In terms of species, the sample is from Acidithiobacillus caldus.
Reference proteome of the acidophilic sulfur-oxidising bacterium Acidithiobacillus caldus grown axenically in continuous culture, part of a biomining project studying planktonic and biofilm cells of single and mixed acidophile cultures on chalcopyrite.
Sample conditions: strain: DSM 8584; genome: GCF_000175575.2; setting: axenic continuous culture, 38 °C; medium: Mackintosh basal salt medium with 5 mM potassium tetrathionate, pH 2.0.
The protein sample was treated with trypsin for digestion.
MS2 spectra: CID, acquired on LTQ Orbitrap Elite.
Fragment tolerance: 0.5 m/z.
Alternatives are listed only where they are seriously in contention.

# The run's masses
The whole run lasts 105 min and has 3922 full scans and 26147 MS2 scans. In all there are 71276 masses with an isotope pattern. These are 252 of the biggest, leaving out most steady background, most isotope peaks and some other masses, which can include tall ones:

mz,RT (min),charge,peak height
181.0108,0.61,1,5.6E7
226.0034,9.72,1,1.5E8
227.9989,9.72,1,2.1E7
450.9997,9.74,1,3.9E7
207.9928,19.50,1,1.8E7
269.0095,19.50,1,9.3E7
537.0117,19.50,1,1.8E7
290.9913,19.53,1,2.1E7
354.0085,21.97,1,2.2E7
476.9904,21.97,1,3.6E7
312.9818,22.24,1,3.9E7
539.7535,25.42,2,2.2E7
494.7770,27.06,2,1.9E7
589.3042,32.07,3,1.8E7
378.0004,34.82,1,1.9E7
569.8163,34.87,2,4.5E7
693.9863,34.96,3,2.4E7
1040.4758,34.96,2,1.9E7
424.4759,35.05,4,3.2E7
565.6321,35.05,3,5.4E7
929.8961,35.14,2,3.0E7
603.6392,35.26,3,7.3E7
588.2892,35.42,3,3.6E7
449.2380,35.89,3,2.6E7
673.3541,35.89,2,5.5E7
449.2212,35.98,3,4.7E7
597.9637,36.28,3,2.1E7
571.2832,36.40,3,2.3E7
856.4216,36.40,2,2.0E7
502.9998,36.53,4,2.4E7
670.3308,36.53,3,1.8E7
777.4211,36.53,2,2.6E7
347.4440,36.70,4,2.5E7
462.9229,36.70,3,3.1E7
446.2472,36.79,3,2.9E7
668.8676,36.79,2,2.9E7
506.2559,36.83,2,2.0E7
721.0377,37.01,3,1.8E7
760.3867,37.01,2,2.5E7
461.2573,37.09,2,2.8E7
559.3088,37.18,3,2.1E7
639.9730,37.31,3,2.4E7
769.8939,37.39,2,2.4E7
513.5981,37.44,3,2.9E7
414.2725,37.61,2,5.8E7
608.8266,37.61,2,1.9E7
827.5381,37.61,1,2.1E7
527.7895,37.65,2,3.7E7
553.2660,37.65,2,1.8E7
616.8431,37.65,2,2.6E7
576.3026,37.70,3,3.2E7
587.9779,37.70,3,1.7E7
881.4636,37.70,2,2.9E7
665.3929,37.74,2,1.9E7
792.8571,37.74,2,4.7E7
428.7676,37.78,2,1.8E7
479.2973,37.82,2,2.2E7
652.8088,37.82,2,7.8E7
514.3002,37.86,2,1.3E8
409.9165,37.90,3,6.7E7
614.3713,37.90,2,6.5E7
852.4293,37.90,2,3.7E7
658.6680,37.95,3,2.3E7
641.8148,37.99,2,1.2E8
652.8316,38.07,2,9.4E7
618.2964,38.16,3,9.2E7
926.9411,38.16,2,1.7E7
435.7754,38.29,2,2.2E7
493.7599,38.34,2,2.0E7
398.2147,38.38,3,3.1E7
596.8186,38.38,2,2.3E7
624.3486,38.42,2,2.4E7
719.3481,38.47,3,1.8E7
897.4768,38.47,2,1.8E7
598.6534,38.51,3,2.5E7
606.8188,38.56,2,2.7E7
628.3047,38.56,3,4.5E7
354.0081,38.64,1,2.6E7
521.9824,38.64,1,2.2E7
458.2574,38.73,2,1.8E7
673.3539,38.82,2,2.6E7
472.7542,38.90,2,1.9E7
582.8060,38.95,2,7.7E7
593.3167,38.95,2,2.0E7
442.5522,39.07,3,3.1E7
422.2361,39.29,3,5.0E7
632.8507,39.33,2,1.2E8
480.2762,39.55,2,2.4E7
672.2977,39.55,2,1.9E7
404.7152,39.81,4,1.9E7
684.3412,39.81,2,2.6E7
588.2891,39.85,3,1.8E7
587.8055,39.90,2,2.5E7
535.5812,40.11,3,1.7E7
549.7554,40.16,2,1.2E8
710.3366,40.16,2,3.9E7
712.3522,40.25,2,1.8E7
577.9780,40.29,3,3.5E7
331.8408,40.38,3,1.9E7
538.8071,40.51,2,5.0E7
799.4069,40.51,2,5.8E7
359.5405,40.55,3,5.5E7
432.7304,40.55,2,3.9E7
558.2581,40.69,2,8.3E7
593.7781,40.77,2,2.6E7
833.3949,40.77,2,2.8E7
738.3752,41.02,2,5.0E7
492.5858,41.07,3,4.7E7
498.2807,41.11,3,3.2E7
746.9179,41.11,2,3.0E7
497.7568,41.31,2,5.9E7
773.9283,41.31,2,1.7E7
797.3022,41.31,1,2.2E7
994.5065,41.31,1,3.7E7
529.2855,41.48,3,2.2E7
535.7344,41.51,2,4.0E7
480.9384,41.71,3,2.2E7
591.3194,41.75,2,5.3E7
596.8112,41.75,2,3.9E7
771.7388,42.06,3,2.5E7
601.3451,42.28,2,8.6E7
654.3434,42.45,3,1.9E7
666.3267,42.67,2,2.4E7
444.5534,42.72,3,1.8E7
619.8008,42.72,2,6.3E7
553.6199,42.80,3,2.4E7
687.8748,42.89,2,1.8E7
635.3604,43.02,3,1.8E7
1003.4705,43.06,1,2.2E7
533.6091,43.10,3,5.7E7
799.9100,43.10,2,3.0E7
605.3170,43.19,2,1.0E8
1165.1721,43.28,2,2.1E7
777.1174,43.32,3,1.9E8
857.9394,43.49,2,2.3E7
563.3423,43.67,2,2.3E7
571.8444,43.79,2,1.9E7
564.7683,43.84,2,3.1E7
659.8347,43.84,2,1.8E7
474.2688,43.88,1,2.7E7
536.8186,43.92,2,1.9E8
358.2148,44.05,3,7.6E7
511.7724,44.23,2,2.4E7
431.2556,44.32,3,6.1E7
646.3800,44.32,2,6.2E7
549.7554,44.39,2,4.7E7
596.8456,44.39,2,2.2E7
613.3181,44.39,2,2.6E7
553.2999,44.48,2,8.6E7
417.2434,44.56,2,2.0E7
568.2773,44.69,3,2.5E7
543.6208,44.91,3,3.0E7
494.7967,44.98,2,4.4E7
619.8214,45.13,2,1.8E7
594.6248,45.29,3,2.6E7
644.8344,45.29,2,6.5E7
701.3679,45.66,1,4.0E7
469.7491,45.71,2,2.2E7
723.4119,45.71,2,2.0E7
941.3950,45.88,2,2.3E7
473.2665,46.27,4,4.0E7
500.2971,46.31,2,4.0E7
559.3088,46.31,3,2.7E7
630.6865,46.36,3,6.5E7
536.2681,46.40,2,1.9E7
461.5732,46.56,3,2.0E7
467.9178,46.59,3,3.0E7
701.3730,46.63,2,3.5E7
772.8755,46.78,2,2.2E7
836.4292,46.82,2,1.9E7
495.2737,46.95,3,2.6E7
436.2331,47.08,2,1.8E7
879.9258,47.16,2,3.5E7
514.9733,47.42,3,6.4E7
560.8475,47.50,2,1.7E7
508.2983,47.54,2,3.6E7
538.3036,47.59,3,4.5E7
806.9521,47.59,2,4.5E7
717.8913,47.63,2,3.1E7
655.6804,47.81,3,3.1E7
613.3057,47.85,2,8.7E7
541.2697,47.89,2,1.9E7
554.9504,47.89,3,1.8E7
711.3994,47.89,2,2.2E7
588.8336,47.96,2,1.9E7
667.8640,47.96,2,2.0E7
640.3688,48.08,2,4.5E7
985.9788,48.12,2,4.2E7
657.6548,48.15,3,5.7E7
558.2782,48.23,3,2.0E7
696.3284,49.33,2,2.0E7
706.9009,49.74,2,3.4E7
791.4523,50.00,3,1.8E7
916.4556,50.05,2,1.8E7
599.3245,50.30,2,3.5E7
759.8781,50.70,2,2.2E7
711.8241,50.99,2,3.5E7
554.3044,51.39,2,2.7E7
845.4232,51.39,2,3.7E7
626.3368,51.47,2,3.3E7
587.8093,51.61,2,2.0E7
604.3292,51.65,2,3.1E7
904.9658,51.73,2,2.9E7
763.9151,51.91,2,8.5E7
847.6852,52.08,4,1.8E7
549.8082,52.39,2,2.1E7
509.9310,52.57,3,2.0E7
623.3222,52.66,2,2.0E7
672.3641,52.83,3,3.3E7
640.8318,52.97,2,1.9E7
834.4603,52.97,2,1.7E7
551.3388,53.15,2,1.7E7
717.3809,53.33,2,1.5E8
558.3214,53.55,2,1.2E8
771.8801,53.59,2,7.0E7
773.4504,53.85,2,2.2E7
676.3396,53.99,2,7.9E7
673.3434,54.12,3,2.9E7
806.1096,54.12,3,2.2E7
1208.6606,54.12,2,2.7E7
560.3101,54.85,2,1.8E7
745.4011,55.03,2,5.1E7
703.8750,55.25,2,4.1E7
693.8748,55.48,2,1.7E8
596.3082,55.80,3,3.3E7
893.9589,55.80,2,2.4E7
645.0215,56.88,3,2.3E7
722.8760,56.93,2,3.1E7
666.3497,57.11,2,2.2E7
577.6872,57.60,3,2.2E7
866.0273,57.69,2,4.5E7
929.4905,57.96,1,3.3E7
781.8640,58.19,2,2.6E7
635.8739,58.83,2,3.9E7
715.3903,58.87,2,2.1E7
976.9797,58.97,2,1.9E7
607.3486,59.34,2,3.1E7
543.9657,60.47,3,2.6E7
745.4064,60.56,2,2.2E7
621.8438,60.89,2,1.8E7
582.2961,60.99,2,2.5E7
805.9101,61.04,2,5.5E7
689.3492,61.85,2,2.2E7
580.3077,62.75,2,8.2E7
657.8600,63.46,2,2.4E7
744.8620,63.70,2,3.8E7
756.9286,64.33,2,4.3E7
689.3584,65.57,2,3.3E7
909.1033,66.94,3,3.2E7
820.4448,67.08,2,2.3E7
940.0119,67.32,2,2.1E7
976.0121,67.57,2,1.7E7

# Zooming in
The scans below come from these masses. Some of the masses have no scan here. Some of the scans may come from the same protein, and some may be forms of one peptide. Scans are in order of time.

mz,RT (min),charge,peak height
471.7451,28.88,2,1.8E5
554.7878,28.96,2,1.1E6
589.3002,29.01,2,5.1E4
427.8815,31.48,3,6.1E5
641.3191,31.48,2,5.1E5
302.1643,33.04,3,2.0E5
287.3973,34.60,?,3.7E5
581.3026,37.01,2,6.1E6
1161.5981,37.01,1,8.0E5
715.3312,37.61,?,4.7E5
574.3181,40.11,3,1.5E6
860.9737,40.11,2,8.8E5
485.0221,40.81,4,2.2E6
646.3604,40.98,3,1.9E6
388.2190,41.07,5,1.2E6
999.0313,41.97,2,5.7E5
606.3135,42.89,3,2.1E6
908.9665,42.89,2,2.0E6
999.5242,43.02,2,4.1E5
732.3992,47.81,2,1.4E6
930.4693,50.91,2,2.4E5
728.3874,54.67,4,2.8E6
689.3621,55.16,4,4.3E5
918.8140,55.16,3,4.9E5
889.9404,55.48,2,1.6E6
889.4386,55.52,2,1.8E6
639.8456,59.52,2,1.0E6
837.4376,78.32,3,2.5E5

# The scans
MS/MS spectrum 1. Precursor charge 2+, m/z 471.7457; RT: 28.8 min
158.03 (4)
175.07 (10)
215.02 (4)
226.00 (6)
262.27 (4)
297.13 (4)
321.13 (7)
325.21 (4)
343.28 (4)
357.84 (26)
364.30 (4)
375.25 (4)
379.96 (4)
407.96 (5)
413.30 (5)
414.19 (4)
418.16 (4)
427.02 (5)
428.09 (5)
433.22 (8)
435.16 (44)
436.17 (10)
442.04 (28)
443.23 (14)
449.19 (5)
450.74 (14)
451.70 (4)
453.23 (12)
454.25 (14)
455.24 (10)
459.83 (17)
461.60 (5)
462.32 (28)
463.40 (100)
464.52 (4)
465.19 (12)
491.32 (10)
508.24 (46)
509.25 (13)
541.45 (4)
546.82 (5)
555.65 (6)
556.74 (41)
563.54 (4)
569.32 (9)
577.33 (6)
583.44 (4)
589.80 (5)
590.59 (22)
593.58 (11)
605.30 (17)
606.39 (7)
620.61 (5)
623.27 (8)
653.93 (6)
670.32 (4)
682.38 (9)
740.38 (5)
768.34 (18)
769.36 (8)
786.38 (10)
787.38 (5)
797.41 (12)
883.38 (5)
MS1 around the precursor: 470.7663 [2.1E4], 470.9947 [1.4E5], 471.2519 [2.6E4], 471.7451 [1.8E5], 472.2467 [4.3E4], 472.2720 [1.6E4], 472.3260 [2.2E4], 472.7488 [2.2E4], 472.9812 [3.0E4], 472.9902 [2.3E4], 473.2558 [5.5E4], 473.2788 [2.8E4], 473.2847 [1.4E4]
Best candidate: RYDGLYR, confident, 98%
Protein: diguanylate cyclase (BAE30_15020, A0A1E7YSG9)
Peak annotations: 158.03 y1-17, 175.07 y1, 321.13 y2-17, 418.16 b3-17, 433.22 y3-18, 435.16 b3, 436.17 b3 isotope, 491.32 y4-17, 508.24 y4, 509.25 y4 isotope, 605.30 b5, 606.39 b5 isotope, 623.27 y5, 740.38 a6, 768.34 b6, 786.38 y6, 787.38 y6 isotope

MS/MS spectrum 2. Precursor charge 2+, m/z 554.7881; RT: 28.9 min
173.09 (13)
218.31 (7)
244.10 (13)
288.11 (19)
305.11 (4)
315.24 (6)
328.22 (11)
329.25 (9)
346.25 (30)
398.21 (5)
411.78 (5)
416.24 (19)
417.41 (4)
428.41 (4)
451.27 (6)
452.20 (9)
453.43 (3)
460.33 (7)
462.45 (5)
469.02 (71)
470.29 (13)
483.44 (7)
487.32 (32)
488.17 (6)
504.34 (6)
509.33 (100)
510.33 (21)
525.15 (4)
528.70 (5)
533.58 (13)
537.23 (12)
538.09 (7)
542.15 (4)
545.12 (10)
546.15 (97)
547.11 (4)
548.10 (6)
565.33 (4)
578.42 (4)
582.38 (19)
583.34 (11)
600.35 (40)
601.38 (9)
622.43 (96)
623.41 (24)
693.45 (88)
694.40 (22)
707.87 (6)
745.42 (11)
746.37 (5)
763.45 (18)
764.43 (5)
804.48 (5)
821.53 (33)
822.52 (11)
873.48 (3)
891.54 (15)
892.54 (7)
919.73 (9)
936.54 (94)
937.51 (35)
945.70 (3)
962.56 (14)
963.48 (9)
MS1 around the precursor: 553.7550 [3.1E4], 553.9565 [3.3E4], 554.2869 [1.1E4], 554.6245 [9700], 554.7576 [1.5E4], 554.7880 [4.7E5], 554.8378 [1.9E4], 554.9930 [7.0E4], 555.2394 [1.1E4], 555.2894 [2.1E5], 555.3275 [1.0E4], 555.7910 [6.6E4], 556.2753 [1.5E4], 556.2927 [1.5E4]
Best candidate: TADQALYQAK, confident, 99%
Protein: diguanylate cyclase (BAE30_15020, A0A1E7YSG9)
Peak annotations: 173.09 b2, 218.31 y2, 288.11 b3, 328.22 y3-18, 346.25 y3, 398.21 b4-18, 416.24 b4, 417.41 b4 isotope, 469.02 y8^2+, 470.29 b5-17, 487.32 b5, 488.17 b5 isotope, 504.34 y9^2+, 509.33 y4, 510.33 y4 isotope, 546.15 precursor-18^2+, 582.38 b6-18, 600.35 b6, 601.38 b6 isotope, 622.43 y5, 623.41 y5 isotope, 693.45 y6, 694.40 y6 isotope, 745.42 b7-18, 763.45 b7, 764.43 b7 isotope, 804.48 y7-17, 821.53 y7, 822.52 y7 isotope, 873.48 b8-18, 891.54 b8, 892.54 b8 isotope, 936.54 y8, 937.51 y8 isotope, 962.56 b9, 963.48 b9 isotope

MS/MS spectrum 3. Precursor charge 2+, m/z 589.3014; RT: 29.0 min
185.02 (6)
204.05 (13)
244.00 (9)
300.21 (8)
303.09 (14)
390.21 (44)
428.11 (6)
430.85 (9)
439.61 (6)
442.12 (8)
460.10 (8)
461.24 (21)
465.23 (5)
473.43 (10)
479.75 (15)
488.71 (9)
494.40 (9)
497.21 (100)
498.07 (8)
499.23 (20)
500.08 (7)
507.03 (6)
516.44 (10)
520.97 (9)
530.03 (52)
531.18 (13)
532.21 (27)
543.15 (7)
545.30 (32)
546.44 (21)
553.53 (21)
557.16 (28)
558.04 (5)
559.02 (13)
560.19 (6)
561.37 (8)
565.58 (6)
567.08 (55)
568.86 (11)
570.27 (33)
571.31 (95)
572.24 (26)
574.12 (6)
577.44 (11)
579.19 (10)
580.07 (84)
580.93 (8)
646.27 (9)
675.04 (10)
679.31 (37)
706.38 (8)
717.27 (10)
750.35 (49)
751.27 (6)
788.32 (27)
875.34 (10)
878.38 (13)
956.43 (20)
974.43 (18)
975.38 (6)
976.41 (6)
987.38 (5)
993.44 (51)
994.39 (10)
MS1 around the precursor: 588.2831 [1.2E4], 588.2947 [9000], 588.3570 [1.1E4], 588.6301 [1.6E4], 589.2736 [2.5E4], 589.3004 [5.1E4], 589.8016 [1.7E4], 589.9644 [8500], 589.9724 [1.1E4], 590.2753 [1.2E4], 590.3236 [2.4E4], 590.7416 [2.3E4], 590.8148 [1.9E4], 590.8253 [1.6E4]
Best candidate: ALDQAM[Oxidation]AASVGK, confident, 99%
Protein: Thiosulfate oxidation carrier protein SoxY (BAE27_09545, A0A1E7YLI7)
Peak annotations: 185.02 b2, 204.05 y2, 300.21 b3, 303.09 y3, 390.21 y4, 428.11 b4, 439.61 y9^2+, 461.24 y5, 497.21 y10^2+, 499.23 b5, 500.08 b5 isotope, 532.21 y6, 580.07 precursor-18^2+, 646.27 b6, 679.31 y7, 717.27 b7, 750.35 y8, 751.27 y8 isotope, 788.32 b8, 875.34 b9, 878.38 y9, 956.43 b10-18, 974.43 b10, 976.41 y10-17, 993.44 y10, 994.39 y10 isotope

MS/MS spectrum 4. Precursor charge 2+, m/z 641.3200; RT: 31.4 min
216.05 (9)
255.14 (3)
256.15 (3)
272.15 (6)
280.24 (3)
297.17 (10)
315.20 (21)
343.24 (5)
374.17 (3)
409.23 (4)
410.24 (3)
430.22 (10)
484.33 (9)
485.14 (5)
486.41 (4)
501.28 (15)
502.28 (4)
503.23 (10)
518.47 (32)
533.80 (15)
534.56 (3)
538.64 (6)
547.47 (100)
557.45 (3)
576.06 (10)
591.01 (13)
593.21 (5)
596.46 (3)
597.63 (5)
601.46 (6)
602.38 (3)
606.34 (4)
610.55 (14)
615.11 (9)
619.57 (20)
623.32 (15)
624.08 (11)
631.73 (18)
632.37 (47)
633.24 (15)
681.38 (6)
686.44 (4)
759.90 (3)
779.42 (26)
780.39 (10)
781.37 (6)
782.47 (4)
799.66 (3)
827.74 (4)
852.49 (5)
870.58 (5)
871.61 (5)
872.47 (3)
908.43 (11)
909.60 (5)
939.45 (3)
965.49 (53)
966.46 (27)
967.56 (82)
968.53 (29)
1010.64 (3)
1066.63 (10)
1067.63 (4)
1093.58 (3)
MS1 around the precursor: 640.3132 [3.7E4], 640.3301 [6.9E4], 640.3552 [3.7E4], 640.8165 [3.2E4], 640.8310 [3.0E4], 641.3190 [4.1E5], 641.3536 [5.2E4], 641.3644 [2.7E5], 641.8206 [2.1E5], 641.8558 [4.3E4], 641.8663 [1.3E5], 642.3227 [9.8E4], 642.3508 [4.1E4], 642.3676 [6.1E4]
Best candidate: TSKGEFMASAPR, confident, 99%
Protein: Thiosulfate oxidation carrier protein SoxY (BAE27_09545, A0A1E7YLI7)
Peak annotations: 255.14 y2-17, 272.15 y2, 343.24 y3, 374.17 b4, 430.22 y4, 484.33 y5-17, 501.28 y5, 502.28 y5 isotope, 503.23 b5, 547.47 y10^2+, 591.01 y11^2+, 779.42 y7, 780.39 y7 isotope, 781.37 b7, 782.47 b7 isotope, 852.49 b8, 908.43 y8, 909.60 y8 isotope, 939.45 b9, 965.49 y9, 966.46 y9 isotope, 1093.58 y10

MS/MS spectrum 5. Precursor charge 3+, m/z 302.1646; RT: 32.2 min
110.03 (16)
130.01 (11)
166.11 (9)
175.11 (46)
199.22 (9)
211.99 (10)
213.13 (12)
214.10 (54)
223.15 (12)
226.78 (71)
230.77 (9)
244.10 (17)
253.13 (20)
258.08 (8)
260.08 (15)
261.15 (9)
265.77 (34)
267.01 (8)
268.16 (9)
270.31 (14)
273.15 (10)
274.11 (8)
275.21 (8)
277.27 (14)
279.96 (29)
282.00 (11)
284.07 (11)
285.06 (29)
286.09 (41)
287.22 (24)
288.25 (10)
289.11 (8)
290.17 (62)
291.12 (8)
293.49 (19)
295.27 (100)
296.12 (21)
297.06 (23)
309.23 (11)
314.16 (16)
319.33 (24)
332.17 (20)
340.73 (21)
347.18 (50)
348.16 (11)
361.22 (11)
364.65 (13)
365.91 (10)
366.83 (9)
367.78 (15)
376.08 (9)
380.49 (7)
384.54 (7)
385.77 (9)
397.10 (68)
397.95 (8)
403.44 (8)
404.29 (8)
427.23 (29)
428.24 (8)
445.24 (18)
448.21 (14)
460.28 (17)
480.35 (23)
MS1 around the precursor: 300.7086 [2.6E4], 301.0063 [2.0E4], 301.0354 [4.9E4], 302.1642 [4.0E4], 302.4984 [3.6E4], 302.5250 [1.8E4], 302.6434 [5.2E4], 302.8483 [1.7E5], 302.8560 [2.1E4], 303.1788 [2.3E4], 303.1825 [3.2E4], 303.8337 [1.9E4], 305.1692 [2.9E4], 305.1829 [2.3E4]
Best candidate: HGHLLGDR, probable, 90%
Protein: diguanylate cyclase (BAE30_15020, A0A1E7YSG9)
Peak annotations: 175.11 y1, 214.10 b4-18^2+, 223.15 b4^2+, 230.77 y4^2+, 273.15 y2-17, 290.17 y2, 314.16 b3-18, 332.17 b3, 347.18 y3, 365.91 b7^2+, 384.54 y7^2+, 445.24 b4, 460.28 y4

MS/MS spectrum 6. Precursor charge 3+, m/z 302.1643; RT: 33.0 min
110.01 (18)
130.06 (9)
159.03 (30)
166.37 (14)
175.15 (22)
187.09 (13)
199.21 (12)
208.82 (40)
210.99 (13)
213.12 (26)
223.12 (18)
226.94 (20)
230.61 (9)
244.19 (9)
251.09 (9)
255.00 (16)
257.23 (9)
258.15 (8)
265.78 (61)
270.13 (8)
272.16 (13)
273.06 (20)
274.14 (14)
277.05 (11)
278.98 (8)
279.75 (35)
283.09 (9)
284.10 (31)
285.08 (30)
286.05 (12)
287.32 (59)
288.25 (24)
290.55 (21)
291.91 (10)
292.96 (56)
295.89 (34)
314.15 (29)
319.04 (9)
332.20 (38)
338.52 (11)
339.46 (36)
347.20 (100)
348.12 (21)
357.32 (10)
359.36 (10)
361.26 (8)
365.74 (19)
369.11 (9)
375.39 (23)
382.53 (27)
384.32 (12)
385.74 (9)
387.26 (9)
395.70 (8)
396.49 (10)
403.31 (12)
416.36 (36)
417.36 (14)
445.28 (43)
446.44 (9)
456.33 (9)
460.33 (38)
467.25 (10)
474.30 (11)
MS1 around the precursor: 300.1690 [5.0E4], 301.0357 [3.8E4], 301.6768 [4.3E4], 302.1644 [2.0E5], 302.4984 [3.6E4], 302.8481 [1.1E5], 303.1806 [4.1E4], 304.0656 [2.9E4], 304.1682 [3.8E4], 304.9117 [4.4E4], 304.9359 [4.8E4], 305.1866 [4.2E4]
The same precursor as scan 5. Recurring here: that scan's b3, b4, b4^2+, b7^2+, y1, y3, y4 and y7^2+.
Best candidate: HGHLLGDR, probable, 90%
Protein: diguanylate cyclase (BAE30_15020, A0A1E7YSG9)
Peak annotations: 175.15 y1, 223.12 b4^2+, 272.16 y2-18, 278.98 y5-17^2+, 279.75 b5^2+, 287.32 y5^2+, 314.15 b3-18, 332.20 b3, 347.20 y3, 365.74 b7^2+, 384.32 y7^2+, 445.28 b4, 446.44 b4 isotope, 460.33 y4

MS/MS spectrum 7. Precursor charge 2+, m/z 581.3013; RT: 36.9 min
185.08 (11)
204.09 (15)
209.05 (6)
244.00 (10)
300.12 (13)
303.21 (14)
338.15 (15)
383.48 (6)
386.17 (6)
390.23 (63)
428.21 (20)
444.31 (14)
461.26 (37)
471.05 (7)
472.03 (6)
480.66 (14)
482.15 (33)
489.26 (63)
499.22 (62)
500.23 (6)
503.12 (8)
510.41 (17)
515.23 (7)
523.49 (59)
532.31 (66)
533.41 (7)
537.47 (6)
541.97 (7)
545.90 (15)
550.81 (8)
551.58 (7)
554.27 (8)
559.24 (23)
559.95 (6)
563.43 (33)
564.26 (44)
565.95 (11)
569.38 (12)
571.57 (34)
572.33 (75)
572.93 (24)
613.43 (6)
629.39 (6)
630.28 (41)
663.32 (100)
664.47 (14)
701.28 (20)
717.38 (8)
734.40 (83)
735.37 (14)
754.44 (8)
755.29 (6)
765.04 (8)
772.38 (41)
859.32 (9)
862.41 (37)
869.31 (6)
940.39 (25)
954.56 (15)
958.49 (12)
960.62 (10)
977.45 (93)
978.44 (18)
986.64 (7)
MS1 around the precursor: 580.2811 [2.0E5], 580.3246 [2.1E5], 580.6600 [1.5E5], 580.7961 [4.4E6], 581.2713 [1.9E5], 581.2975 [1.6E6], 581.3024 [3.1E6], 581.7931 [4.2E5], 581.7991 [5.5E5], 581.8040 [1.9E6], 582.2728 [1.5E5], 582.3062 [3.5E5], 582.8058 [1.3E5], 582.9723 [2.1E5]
Against scan 3, the neutral mass is about 16.00 Da lighter. Recurring here: scan 3's b3, b4, b5, y2, y3, y4, y5 and y6. Moved by the same mass: that scan's b6 to 630.28, b7 to 701.28, b8 to 772.38, b9 to 859.32, b10 to 958.49.
Best candidate: ALDQAMAASVGK, confident, 99%
Protein: Thiosulfate oxidation carrier protein SoxY (BAE27_09545, A0A1E7YLI7)
Peak annotations: 185.08 b2, 204.09 y2, 300.12 b3, 303.21 y3, 390.23 y4, 428.21 b4, 444.31 y5-17, 461.26 y5, 482.15 b5-17, 489.26 y10^2+, 499.22 b5, 500.23 b5 isotope, 515.23 y6-17, 532.31 y6, 533.41 y6 isotope, 545.90 y11^2+, 572.33 precursor-18^2+, 630.28 b6, 663.32 y7, 664.47 y7 isotope, 701.28 b7, 717.38 y8-17, 734.40 y8, 735.37 y8 isotope, 754.44 b8-18, 772.38 b8, 859.32 b9, 862.41 y9, 940.39 b10-18, 958.49 b10, 977.45 y10, 978.44 y10 isotope

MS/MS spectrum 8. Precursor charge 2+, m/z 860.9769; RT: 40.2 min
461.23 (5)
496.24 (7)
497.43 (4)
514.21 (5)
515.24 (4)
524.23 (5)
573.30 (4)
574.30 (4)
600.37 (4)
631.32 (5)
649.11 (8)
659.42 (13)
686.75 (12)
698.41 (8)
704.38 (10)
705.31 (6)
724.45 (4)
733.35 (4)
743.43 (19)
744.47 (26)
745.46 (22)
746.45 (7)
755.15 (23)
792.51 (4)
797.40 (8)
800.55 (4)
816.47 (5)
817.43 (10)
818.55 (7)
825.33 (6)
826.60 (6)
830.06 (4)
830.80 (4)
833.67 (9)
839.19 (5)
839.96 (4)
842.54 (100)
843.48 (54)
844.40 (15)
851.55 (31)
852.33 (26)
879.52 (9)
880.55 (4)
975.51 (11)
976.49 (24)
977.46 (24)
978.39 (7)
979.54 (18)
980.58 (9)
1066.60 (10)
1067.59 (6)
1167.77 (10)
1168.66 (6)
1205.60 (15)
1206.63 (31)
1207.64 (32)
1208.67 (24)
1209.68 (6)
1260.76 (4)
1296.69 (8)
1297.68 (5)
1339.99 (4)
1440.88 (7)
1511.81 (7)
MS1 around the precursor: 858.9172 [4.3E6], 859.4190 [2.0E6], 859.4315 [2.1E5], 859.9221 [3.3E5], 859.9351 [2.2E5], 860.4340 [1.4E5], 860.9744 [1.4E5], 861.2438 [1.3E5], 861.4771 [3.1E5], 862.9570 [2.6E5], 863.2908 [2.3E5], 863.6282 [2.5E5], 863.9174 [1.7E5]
Best candidate: IVLVETSHPGNIGSAAR, confident, 99%
Protein: tRNA (cytidine/uridine-2'-O-)-methyltransferase TrmJ (trmJ, A0A1E7YJW0)
Peak annotations: 461.23 y5, 574.30 y6, 649.11 y13^2+, 659.42 b13^2+, 698.41 y14^2+, 724.45 b7-18, 745.46 y8, 746.45 y8 isotope, 755.15 y15^2+, 842.54 y9, 843.48 y9 isotope, 879.52 b8, 880.55 b8 isotope, 976.49 b9, 979.54 y10, 980.58 y10 isotope, 1066.60 y11, 1067.59 y11 isotope, 1167.77 y12, 1168.66 y12 isotope, 1260.76 b12, 1296.69 y13, 1297.68 y13 isotope

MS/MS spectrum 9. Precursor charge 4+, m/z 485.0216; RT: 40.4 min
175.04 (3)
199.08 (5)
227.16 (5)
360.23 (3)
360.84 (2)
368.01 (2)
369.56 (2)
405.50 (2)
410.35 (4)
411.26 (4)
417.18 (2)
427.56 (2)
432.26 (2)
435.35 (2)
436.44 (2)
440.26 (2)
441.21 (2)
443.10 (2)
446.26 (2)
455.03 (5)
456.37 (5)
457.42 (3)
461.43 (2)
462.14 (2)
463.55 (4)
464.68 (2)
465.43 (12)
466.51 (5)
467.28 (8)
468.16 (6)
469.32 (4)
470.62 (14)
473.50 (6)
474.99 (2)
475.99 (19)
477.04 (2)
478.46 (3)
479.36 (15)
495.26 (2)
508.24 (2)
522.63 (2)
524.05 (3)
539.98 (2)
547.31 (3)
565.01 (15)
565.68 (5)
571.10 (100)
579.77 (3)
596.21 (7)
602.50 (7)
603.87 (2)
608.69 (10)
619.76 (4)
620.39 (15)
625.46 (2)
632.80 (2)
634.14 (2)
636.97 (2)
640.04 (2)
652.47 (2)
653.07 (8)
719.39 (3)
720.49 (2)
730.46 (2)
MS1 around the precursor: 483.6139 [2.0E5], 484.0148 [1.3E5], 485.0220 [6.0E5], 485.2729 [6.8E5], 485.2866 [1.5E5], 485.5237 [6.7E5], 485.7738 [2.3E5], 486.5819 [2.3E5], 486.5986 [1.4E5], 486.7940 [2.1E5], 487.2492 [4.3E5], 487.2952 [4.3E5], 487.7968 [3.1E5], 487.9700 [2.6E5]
Best candidate: LLAALHDPETRLPPEHK, likely, 80%; another sequence or form, unlikely, 20%
Protein: diguanylate cyclase (BAE30_15020, A0A1E7YSG9), if the peptide is right
Peak annotations: 227.16 b2, 571.10 y15^3+, 608.69 y16^3+

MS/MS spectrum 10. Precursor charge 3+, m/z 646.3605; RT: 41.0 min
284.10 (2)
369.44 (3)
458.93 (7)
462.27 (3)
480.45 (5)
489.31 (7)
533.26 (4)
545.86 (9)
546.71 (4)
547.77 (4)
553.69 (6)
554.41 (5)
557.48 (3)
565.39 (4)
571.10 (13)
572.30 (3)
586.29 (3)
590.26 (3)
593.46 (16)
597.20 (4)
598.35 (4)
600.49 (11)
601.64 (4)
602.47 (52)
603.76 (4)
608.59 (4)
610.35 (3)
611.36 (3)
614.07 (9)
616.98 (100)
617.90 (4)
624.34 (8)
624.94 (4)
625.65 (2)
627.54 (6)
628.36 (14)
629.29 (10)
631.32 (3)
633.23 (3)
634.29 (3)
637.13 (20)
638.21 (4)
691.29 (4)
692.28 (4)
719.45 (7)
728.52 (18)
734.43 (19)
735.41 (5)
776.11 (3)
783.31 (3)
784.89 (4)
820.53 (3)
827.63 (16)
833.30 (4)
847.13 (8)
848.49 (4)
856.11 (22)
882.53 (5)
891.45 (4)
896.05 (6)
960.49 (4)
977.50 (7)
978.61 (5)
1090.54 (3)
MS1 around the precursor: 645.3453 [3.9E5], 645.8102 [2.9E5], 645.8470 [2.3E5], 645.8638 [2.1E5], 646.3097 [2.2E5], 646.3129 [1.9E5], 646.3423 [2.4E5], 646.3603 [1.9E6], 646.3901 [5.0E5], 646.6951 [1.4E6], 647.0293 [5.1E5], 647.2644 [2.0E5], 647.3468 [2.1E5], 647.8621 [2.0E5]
Best candidate: LLAALHDPETRLPPEHK, confident, 99%
Protein: diguanylate cyclase (BAE30_15020, A0A1E7YSG9)
Peak annotations: 284.10 y2, 489.31 y8^2+, 571.10 y15^3+, 593.46 y10-18^2+, 600.49 b11-18^2+, 602.47 y10^2+, 728.52 y12^2+, 734.43 b7, 735.41 b7 isotope, 784.89 y13^2+, 820.53 y14^2+, 827.63 b15^2+, 856.11 y15^2+, 896.05 b16^2+, 960.49 b9, 977.50 y8, 978.61 y8 isotope

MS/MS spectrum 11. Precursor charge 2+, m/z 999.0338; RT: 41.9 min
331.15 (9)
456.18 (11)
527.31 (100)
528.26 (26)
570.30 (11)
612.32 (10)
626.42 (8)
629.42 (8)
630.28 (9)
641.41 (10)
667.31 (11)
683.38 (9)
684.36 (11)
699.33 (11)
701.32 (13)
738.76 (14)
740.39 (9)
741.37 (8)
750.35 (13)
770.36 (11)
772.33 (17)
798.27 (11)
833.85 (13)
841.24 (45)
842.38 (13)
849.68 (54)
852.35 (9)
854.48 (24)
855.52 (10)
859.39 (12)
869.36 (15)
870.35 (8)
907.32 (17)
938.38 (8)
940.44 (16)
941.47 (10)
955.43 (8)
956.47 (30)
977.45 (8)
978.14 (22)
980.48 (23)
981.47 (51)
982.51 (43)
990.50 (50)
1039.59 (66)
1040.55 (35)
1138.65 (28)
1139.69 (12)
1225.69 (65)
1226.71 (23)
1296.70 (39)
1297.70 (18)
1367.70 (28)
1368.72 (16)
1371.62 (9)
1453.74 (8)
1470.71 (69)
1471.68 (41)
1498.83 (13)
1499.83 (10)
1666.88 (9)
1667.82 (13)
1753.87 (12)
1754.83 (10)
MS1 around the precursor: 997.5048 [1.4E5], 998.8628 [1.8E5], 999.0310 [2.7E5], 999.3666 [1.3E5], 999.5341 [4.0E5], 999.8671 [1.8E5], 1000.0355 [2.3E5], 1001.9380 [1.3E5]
Against scan 7, this peptide measures about 835.47 Da heavier. Shared peaks include scan 7's b6, b7, b8 and b9. Moved by the same mass: scan 7's y2 to 1039.59 (y10 here), y3 to 1138.65 (y11 here), y4 to 1225.69 (y12 here), y5 to 1296.70 (y13 here), y6 to 1367.70 (y14 here).
Best candidate: ALDQAMAASVGKNNVPVSPK, confident, 99%
Protein: Thiosulfate oxidation carrier protein SoxY (BAE27_09545, A0A1E7YLI7)
Peak annotations: 331.15 y3, 527.31 y5, 528.26 y5 isotope, 570.30 y11^2+, 612.32 b6-18, 626.42 y6, 629.42 b13^2+, 630.28 b6, 683.38 b7-18, 684.36 b7-17 or y14^2+, 701.32 b7, 740.39 y7, 750.35 y15^2+, 772.33 b8, 841.24 b9-18, 849.68 y17^2+, 854.48 y8, 855.52 y8 isotope, 859.39 b9, 940.44 b10-18, 1039.59 y10, 1040.55 y10 isotope, 1138.65 y11, 1139.69 y11 isotope, 1225.69 y12, 1226.71 y12 isotope, 1296.70 y13, 1297.70 y13 isotope, 1367.70 y14, 1368.72 y14 isotope, 1371.62 b14, 1453.74 b15-17, 1470.71 b15, 1471.68 b15 isotope, 1498.83 y15, 1499.83 y15 isotope, 1666.88 b17, 1753.87 b18, 1754.83 b18 isotope

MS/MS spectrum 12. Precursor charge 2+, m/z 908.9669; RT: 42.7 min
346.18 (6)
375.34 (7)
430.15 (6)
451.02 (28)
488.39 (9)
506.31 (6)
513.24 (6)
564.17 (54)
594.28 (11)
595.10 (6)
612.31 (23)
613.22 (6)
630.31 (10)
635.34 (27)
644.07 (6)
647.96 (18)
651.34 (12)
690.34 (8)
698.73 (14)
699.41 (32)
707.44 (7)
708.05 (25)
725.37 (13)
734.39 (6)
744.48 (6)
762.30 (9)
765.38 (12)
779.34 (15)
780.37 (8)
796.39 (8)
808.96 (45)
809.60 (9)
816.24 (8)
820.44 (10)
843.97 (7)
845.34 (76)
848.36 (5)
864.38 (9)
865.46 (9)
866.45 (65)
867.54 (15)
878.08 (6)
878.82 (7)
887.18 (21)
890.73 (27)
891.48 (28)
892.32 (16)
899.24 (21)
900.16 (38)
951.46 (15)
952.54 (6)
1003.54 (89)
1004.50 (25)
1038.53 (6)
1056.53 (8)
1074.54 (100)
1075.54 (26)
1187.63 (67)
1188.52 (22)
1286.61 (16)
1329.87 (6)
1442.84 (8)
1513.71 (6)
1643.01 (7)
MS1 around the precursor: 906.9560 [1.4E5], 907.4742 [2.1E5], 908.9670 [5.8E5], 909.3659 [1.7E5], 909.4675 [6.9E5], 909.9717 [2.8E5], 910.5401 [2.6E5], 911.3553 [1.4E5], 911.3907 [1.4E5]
Best candidate: TVSDQVIAHSQYLAER, confident, 99%
Protein: diguanylate cyclase (BAE30_15020, A0A1E7YSG9)
Peak annotations: 488.39 y4, 513.24 b5-18, 594.28 y10^2+, 612.31 b6-18, 630.31 b6, 644.07 y11^2+, 651.34 y5, 708.05 y12^2+, 725.37 b7-18, 762.30 y6-17, 765.38 y13^2+, 779.34 y6, 780.37 y6 isotope, 796.39 b8-18, 808.96 y14^2+, 848.36 y7-18, 866.45 y7, 867.54 y7 isotope, 900.16 precursor-18^2+, 951.46 b9, 952.54 b9 isotope, 1003.54 y8, 1004.50 y8 isotope, 1038.53 b10, 1056.53 y9-18, 1074.54 y9, 1075.54 y9 isotope, 1187.63 y10, 1188.52 y10 isotope, 1286.61 y11, 1442.84 b13, 1513.71 b14, 1643.01 b15

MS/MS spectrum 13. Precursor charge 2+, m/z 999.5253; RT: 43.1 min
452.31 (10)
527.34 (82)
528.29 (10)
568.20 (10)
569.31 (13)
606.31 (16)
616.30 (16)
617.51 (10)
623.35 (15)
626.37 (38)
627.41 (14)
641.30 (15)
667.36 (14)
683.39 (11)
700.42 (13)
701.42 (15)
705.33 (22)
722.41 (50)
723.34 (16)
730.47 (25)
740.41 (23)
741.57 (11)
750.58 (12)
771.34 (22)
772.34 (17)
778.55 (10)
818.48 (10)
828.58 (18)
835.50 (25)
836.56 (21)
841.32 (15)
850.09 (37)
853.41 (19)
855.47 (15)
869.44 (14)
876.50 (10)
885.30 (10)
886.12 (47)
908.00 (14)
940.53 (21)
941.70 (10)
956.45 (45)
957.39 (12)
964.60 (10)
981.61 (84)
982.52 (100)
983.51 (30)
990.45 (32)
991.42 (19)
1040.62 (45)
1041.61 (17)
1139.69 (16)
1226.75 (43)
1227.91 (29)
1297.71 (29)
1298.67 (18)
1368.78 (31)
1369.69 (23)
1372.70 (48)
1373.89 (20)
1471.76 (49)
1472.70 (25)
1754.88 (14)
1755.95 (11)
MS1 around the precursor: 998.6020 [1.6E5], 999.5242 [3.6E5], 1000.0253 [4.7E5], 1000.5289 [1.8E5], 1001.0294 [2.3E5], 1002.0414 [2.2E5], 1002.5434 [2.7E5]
Against scan 11, this peptide measures about 0.98 Da heavier. Shared peaks include scan 11's b7, y5, y6, y15^2+ and y17^2+.
Best candidate: ALDQAMAASVGKNN[Deamidated]VPVSPK, likely, 80%; ALDQAMAASVGKN[Deamidated]NVPVSPK, unlikely, 20%
Protein: Thiosulfate oxidation carrier protein SoxY (BAE27_09545, A0A1E7YLI7)
Peak annotations for the leading candidate: 527.34 y5, 528.29 y5 isotope, 626.37 y6, 627.41 y6 isotope, 683.39 b7-18, 701.42 b7, 750.58 y15^2+, 841.32 b9-18, 850.09 y17^2+, 855.47 y8, 940.53 b10-18, 941.70 b10-18 isotope, 990.45 precursor-18^2+, 1040.62 y10, 1041.61 y10 isotope, 1139.69 y11, 1226.75 y12, 1227.91 y12 isotope, 1297.71 y13, 1298.67 y13 isotope, 1368.78 y14, 1369.69 y14 isotope, 1372.70 b14, 1373.89 b14 isotope, 1471.76 b15, 1472.70 b15 isotope, 1754.88 b18, 1755.95 b18 isotope

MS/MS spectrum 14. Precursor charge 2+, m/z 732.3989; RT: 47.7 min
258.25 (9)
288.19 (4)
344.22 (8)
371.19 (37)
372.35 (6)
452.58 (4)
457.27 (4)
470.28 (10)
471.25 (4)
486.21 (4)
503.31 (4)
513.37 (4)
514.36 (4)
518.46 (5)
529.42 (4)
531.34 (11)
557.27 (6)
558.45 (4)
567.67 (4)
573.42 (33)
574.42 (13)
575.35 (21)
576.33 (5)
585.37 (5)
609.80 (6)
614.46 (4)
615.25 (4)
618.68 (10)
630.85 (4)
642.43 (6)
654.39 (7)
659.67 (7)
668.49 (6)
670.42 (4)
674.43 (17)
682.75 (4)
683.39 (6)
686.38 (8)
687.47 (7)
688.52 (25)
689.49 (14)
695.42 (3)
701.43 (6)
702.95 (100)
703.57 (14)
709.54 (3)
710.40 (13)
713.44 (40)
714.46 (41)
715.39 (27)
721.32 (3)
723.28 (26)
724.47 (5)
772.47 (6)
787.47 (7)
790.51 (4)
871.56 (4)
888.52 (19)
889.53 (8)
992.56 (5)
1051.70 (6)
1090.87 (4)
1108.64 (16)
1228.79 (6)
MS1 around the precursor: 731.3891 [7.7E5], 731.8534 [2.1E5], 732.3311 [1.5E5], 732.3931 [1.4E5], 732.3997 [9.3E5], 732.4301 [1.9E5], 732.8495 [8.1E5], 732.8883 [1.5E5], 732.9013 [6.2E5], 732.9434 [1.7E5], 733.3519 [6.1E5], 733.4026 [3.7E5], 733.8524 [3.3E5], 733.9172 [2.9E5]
Best candidate: AGVQGYTIVGNLSGK, confident, 99%
Protein: Transcriptional regulator (BAE27_01555, A0A1E7YQX1)
Peak annotations: 518.46 y5, 557.27 y6-18, 575.35 y6, 576.33 b6, 668.49 y13^2+, 674.43 y7, 723.28 precursor-18^2+, 772.47 b8-18, 787.47 y8, 790.51 b8, 888.52 y9, 889.53 b9, 1051.70 y10, 1108.64 y11

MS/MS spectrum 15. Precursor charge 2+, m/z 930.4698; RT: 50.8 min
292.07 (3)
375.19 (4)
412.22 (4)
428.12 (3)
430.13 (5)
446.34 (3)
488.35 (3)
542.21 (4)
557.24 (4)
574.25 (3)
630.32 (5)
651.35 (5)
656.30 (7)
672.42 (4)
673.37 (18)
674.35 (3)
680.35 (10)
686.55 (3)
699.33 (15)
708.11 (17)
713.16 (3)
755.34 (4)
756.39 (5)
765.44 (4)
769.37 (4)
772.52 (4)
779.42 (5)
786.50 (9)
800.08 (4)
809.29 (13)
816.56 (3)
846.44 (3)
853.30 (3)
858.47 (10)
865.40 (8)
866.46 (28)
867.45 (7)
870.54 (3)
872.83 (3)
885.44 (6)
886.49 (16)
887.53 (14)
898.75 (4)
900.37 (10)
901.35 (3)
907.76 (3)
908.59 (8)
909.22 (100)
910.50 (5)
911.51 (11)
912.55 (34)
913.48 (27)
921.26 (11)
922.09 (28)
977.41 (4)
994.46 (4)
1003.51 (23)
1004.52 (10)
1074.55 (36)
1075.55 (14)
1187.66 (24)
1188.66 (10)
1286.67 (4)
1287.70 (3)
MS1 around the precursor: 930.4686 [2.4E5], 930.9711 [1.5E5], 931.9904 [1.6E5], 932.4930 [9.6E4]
Relative to scan 12, this peptide measures about 43.01 Da heavier. Shared peaks include that scan's y6, y7, y8, y9, y10, y11, y12^2+ and y13^2+. Moved by the same mass: that scan's b6 to 673.37, b9 to 994.46.
Best candidate: [Carbamyl]-TVSDQVIAHSQYLAER, probable, 85%; another sequence or form, unlikely, 15%
Protein: diguanylate cyclase (BAE30_15020, A0A1E7YSG9)
Peak annotations: 375.19 y3, 428.12 b4-18, 446.34 b4, 488.35 y4, 557.24 b5-17, 574.25 b5, 651.35 y5, 656.30 b6-17, 673.37 b6, 674.35 b6 isotope, 708.11 y12^2+, 765.44 y13^2+, 769.37 b7-17, 779.42 y6, 786.50 b7, 858.47 y15^2+, 866.46 y7, 867.45 y7 isotope, 921.26 precursor-18^2+, 977.41 b9-17, 994.46 b9, 1003.51 y8, 1004.52 y8 isotope, 1074.55 y9, 1075.55 y9 isotope, 1187.66 y10, 1188.66 y10 isotope, 1286.67 y11, 1287.70 y11 isotope

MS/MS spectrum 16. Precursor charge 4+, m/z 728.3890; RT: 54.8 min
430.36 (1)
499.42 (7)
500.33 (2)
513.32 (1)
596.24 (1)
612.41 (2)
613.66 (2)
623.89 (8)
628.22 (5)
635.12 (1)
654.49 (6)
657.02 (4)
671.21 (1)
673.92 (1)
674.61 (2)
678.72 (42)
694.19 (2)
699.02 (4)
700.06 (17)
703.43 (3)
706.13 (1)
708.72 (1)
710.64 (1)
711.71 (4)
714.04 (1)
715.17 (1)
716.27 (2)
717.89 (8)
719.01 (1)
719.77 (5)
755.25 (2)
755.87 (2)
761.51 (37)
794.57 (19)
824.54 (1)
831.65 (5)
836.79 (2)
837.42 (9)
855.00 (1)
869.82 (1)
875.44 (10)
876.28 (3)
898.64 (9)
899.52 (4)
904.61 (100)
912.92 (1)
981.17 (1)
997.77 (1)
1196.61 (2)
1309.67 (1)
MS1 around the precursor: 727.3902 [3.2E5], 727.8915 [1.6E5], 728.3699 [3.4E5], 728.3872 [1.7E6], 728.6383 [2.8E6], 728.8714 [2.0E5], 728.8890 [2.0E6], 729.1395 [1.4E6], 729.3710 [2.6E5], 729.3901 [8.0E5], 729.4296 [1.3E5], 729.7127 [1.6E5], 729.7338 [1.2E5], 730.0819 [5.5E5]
Best candidate: TVSDQVIAHSQYLAERDALTGLPNRR, probable, 90%
Protein: diguanylate cyclase (BAE30_15020, A0A1E7YSG9)
Peak annotations: 499.42 y9^2+, 612.41 b6-18, 761.51 y20^3+, 794.57 y21^3+, 875.44 y23^3+, 904.61 y24^3+

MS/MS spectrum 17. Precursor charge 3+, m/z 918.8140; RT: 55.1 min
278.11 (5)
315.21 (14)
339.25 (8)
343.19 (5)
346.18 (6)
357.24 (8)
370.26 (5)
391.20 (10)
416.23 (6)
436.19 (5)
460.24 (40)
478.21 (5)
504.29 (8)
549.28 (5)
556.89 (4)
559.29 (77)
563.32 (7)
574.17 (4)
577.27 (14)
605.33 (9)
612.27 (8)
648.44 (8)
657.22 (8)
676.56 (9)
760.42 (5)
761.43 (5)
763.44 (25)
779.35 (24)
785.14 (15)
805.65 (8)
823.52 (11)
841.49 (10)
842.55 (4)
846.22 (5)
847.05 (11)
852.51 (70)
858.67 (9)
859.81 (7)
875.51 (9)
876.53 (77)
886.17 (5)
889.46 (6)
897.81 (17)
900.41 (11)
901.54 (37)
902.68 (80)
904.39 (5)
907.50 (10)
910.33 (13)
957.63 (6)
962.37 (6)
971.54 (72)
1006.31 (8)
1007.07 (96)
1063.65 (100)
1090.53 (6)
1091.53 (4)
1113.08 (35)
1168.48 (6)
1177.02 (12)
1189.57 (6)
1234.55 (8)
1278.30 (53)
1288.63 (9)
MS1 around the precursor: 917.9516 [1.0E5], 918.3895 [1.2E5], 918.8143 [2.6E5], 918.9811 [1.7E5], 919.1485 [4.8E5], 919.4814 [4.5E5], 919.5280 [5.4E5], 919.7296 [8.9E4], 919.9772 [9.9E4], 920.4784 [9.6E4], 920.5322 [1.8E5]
Relative to scan 12, this peptide measures about 937.50 Da heavier. Moved by the same mass, divided by the ion's charge: scan 12's y11^2+ to 1113.08 (y20^2+ here), y12^2+ to 1177.02 (y21^2+ here), y13^2+ to 1234.55 (y22^2+ here).
Best candidate: TVSDQVIAHSQYLAERDALTGLPNR, probable, 90%
Protein: diguanylate cyclase (BAE30_15020, A0A1E7YSG9)
Peak annotations: 556.89 y10^2+, 612.27 b6-18, 657.22 y6 or y12^2+, 823.52 y8-18 or y22^3+, 841.49 y8, 842.55 y8 isotope, 852.51 y23^3+, 900.41 b16^2+, 902.68 y16^2+, 957.63 b17^2+, 1006.31 y18^2+, 1113.08 y20^2+, 1177.02 y21^2+, 1234.55 y22^2+

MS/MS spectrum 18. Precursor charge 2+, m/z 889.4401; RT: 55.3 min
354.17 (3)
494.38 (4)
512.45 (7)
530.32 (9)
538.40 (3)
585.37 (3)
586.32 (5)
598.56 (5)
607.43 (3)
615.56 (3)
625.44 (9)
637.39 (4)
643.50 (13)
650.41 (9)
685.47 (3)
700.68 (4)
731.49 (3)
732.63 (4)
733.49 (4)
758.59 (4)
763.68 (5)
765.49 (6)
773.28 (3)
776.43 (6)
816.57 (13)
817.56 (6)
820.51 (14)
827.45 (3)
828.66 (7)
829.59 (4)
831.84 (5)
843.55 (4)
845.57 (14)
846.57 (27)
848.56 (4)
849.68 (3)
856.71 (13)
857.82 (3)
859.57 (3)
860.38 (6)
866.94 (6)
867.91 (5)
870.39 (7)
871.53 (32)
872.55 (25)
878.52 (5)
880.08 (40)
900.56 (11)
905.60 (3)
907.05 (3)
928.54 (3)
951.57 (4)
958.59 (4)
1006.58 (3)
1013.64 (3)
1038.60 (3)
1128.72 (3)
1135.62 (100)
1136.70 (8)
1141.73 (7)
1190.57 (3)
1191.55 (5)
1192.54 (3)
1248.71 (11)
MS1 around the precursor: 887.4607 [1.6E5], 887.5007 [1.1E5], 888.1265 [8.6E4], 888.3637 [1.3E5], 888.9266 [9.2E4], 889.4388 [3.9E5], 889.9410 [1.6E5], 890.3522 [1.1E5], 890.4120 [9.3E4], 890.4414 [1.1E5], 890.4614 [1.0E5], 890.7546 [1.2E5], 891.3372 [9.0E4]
Best candidate: LLSSELPSMGLADDSSR, confident, 99%
Protein: diguanylate cyclase (BAE30_15020, A0A1E7YSG9)
Peak annotations: 512.45 b5-18, 530.32 b5, 615.56 a6, 625.44 b6-18, 643.50 b6, 650.41 y6, 776.43 y15^2+, 820.51 y8, 880.08 precursor-18^2+, 951.57 y9, 958.59 b9, 1038.60 y10, 1128.72 b11, 1135.62 y11, 1136.70 y11 isotope, 1248.71 y12

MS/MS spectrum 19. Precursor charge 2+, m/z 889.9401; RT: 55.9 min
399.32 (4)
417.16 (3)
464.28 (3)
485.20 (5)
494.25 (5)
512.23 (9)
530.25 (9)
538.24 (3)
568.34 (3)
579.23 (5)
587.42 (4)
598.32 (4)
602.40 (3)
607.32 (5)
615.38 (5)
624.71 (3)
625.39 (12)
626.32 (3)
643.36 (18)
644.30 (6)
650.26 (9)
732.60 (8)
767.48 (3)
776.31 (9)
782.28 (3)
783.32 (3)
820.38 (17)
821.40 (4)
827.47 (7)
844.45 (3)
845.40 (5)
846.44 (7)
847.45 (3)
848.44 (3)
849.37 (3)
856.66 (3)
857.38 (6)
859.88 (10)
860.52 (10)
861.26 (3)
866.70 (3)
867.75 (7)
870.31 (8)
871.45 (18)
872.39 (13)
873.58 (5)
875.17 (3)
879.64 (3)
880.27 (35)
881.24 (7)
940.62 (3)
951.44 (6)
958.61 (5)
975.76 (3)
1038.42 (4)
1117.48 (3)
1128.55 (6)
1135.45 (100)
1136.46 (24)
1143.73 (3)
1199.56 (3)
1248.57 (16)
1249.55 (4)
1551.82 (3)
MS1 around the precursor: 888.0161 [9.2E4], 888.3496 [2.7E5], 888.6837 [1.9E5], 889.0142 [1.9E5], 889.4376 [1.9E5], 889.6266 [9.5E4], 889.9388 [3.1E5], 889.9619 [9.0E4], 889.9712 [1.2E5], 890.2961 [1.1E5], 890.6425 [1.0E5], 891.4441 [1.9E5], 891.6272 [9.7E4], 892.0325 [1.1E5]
Best candidate: LLSSELPSMGLADDSSR via the M+1 peak, confident, 99%
Protein: diguanylate cyclase (BAE30_15020, A0A1E7YSG9)
Peak annotations: 464.28 y4, 512.23 b5-18, 530.25 b5, 568.34 y11^2+, 579.23 y5, 615.38 a6, 625.39 b6-18, 643.36 b6, 644.30 b6 isotope, 650.26 y6, 776.31 y15^2+, 820.38 y8, 821.40 y8 isotope, 827.47 b8, 880.27 precursor-18^2+, 940.62 b9-18, 951.44 y9, 958.61 b9, 1038.42 y10, 1117.48 y11-18, 1128.55 b11, 1135.45 y11, 1136.46 y11 isotope, 1199.56 b12, 1248.57 y12, 1249.55 y12 isotope, 1551.82 y15

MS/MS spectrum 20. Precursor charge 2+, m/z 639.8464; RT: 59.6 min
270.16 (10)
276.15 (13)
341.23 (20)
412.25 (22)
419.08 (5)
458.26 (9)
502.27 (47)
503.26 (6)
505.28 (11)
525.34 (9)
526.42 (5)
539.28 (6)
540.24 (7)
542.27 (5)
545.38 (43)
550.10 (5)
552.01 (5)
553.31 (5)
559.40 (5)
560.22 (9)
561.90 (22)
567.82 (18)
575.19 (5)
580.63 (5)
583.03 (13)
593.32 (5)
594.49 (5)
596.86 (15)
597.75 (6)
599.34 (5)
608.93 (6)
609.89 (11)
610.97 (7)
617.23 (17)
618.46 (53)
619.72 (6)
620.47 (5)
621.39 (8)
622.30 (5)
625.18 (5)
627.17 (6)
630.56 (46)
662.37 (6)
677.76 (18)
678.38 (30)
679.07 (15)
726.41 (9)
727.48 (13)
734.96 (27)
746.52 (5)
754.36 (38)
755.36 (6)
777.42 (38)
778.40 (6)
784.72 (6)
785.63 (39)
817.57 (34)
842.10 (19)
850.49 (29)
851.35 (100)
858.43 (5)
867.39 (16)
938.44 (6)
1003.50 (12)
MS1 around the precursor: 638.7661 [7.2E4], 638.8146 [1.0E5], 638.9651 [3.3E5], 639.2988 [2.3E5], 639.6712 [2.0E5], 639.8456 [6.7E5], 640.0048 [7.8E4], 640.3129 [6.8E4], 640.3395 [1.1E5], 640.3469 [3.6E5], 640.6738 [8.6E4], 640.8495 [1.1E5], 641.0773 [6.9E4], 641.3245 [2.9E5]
Best candidate: [Carbamyl]-LLAALHDPETR, probable, 85%; another sequence or form, unlikely, 15%
Protein: diguanylate cyclase (BAE30_15020, A0A1E7YSG9)
Peak annotations: 270.16 b2, 276.15 y2, 341.23 b3, 412.25 b4, 502.27 y4, 503.26 y4 isotope, 505.28 y9^2+, 525.34 b5, 561.90 y10^2+, 599.34 y5-18, 617.23 y5, 630.56 precursor-18^2+, 662.37 b6, 754.36 y6, 755.36 y6 isotope, 777.42 b7, 778.40 b7 isotope, 850.49 y7-17, 867.39 y7, 938.44 y8, 1003.50 b9

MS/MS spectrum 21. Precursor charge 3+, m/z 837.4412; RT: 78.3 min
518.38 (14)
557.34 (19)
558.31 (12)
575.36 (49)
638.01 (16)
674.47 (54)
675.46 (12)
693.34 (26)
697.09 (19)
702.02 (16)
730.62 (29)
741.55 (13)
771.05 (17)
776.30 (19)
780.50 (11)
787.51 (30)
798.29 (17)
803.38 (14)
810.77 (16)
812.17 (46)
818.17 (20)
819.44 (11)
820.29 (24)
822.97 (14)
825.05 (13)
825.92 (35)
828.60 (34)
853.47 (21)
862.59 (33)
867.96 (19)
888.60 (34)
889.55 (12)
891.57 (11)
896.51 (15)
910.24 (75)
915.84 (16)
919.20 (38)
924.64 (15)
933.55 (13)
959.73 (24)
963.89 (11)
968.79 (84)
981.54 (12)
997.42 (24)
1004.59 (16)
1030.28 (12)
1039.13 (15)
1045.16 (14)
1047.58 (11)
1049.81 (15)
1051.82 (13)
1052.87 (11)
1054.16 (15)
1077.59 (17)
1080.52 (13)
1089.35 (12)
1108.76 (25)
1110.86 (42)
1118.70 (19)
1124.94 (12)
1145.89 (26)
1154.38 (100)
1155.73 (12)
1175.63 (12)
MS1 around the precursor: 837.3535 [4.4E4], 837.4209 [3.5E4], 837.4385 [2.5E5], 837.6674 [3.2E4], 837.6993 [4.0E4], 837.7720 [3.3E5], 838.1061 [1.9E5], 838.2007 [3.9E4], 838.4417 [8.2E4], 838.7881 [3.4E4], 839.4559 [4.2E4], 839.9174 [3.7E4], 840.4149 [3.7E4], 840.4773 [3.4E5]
Against scan 14, this peptide measures about 1046.52 Da heavier. Shared peaks include that scan's y5, y6, y7, y8, y9 and y11.
Best candidate: DFATDLLDRAGVQGYTIVGNLSGK, confident, 99%
Protein: Transcriptional regulator (BAE27_01555, A0A1E7YQX1)
Peak annotations: 518.38 y5, 557.34 y6-18, 575.36 y6, 638.01 b12^2+, 674.47 y7, 675.46 y7 isotope, 697.09 y14^2+, 702.02 b13^2+, 730.62 b14^2+, 787.51 y8, 810.77 y16^2+, 812.17 b15^2+, 862.59 b16^2+, 867.96 y17^2+, 888.60 y9, 889.55 y9 isotope, 910.24 b17-18^2+, 919.20 b17^2+, 924.64 y18^2+, 968.79 b18^2+, 1047.58 b9, 1054.16 b20^2+, 1089.35 y21^2+, 1108.76 y11, 1110.86 b21^2+, 1118.70 b10, 1124.94 y22^2+, 1154.38 b22^2+, 1175.63 b11

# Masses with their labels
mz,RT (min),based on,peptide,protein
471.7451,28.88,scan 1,RYDGLYR,diguanylate cyclase (A0A1E7YSG9)
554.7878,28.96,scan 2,TADQALYQAK,diguanylate cyclase (A0A1E7YSG9)
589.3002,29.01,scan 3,ALDQAM[Oxidation]AASVGK,Thiosulfate oxidation carrier protein SoxY (A0A1E7YLI7)
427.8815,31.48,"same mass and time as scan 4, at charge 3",TSKGEFMASAPR,Thiosulfate oxidation carrier protein SoxY (A0A1E7YLI7)
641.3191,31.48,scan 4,TSKGEFMASAPR,Thiosulfate oxidation carrier protein SoxY (A0A1E7YLI7)
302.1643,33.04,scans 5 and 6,HGHLLGDR,diguanylate cyclase (A0A1E7YSG9)
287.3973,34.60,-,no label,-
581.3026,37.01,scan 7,ALDQAMAASVGK,Thiosulfate oxidation carrier protein SoxY (A0A1E7YLI7)
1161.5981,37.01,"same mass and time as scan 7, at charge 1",ALDQAMAASVGK,Thiosulfate oxidation carrier protein SoxY (A0A1E7YLI7)
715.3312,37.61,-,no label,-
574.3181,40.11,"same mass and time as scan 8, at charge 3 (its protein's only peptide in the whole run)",IVLVETSHPGNIGSAAR,trmJ (rests on one peptide)
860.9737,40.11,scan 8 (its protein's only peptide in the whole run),IVLVETSHPGNIGSAAR,trmJ (rests on one peptide)
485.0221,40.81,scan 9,LLAALHDPETRLPPEHK (uncertain),"diguanylate cyclase (A0A1E7YSG9), if the peptide is right"
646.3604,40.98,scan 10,LLAALHDPETRLPPEHK,diguanylate cyclase (A0A1E7YSG9)
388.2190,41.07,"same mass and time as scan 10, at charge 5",LLAALHDPETRLPPEHK,diguanylate cyclase (A0A1E7YSG9)
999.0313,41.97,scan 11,ALDQAMAASVGKNNVPVSPK,Thiosulfate oxidation carrier protein SoxY (A0A1E7YLI7)
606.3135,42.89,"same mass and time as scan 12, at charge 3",TVSDQVIAHSQYLAER,diguanylate cyclase (A0A1E7YSG9)
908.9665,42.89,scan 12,TVSDQVIAHSQYLAER,diguanylate cyclase (A0A1E7YSG9)
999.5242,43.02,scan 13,ALDQAMAASVGKNN[Deamidated]VPVSPK (site uncertain),Thiosulfate oxidation carrier protein SoxY (A0A1E7YLI7)
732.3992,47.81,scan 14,AGVQGYTIVGNLSGK,Transcriptional regulator (A0A1E7YQX1)
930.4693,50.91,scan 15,[Carbamyl]-TVSDQVIAHSQYLAER,diguanylate cyclase (A0A1E7YSG9)
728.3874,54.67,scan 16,TVSDQVIAHSQYLAERDALTGLPNRR,diguanylate cyclase (A0A1E7YSG9)
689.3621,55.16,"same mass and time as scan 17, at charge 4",TVSDQVIAHSQYLAERDALTGLPNR,diguanylate cyclase (A0A1E7YSG9)
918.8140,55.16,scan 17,TVSDQVIAHSQYLAERDALTGLPNR,diguanylate cyclase (A0A1E7YSG9)
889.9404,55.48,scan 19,LLSSELPSMGLADDSSR via the M+1 peak,diguanylate cyclase (A0A1E7YSG9)
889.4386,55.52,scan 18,LLSSELPSMGLADDSSR,diguanylate cyclase (A0A1E7YSG9)
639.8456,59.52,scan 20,[Carbamyl]-LLAALHDPETR,diguanylate cyclase (A0A1E7YSG9)
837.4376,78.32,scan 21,DFATDLLDRAGVQGYTIVGNLSGK,Transcriptional regulator (A0A1E7YQX1)

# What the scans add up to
- Scans 1, 2, 5, 6, 10, 12, 15, 16, 17, 18, 19 and 20: 9 peptides of diguanylate cyclase (BAE30_15020, A0A1E7YSG9). These scans cover residues 6-22, 58-74, 118-143, 179-186, 201-207 and 270-279 of its 293 residues. Scan 9 may belong here too.
- Scans 3, 4, 7, 11 and 13: 3 peptides of Thiosulfate oxidation carrier protein SoxY (BAE27_09545, A0A1E7YLI7). These scans cover residues 51-70 and 148-159 of its 170 residues.
- Scans 14 and 21: 2 peptides of Transcriptional regulator (BAE27_01555, A0A1E7YQX1). These scans cover residues 22-45 of its 115 residues.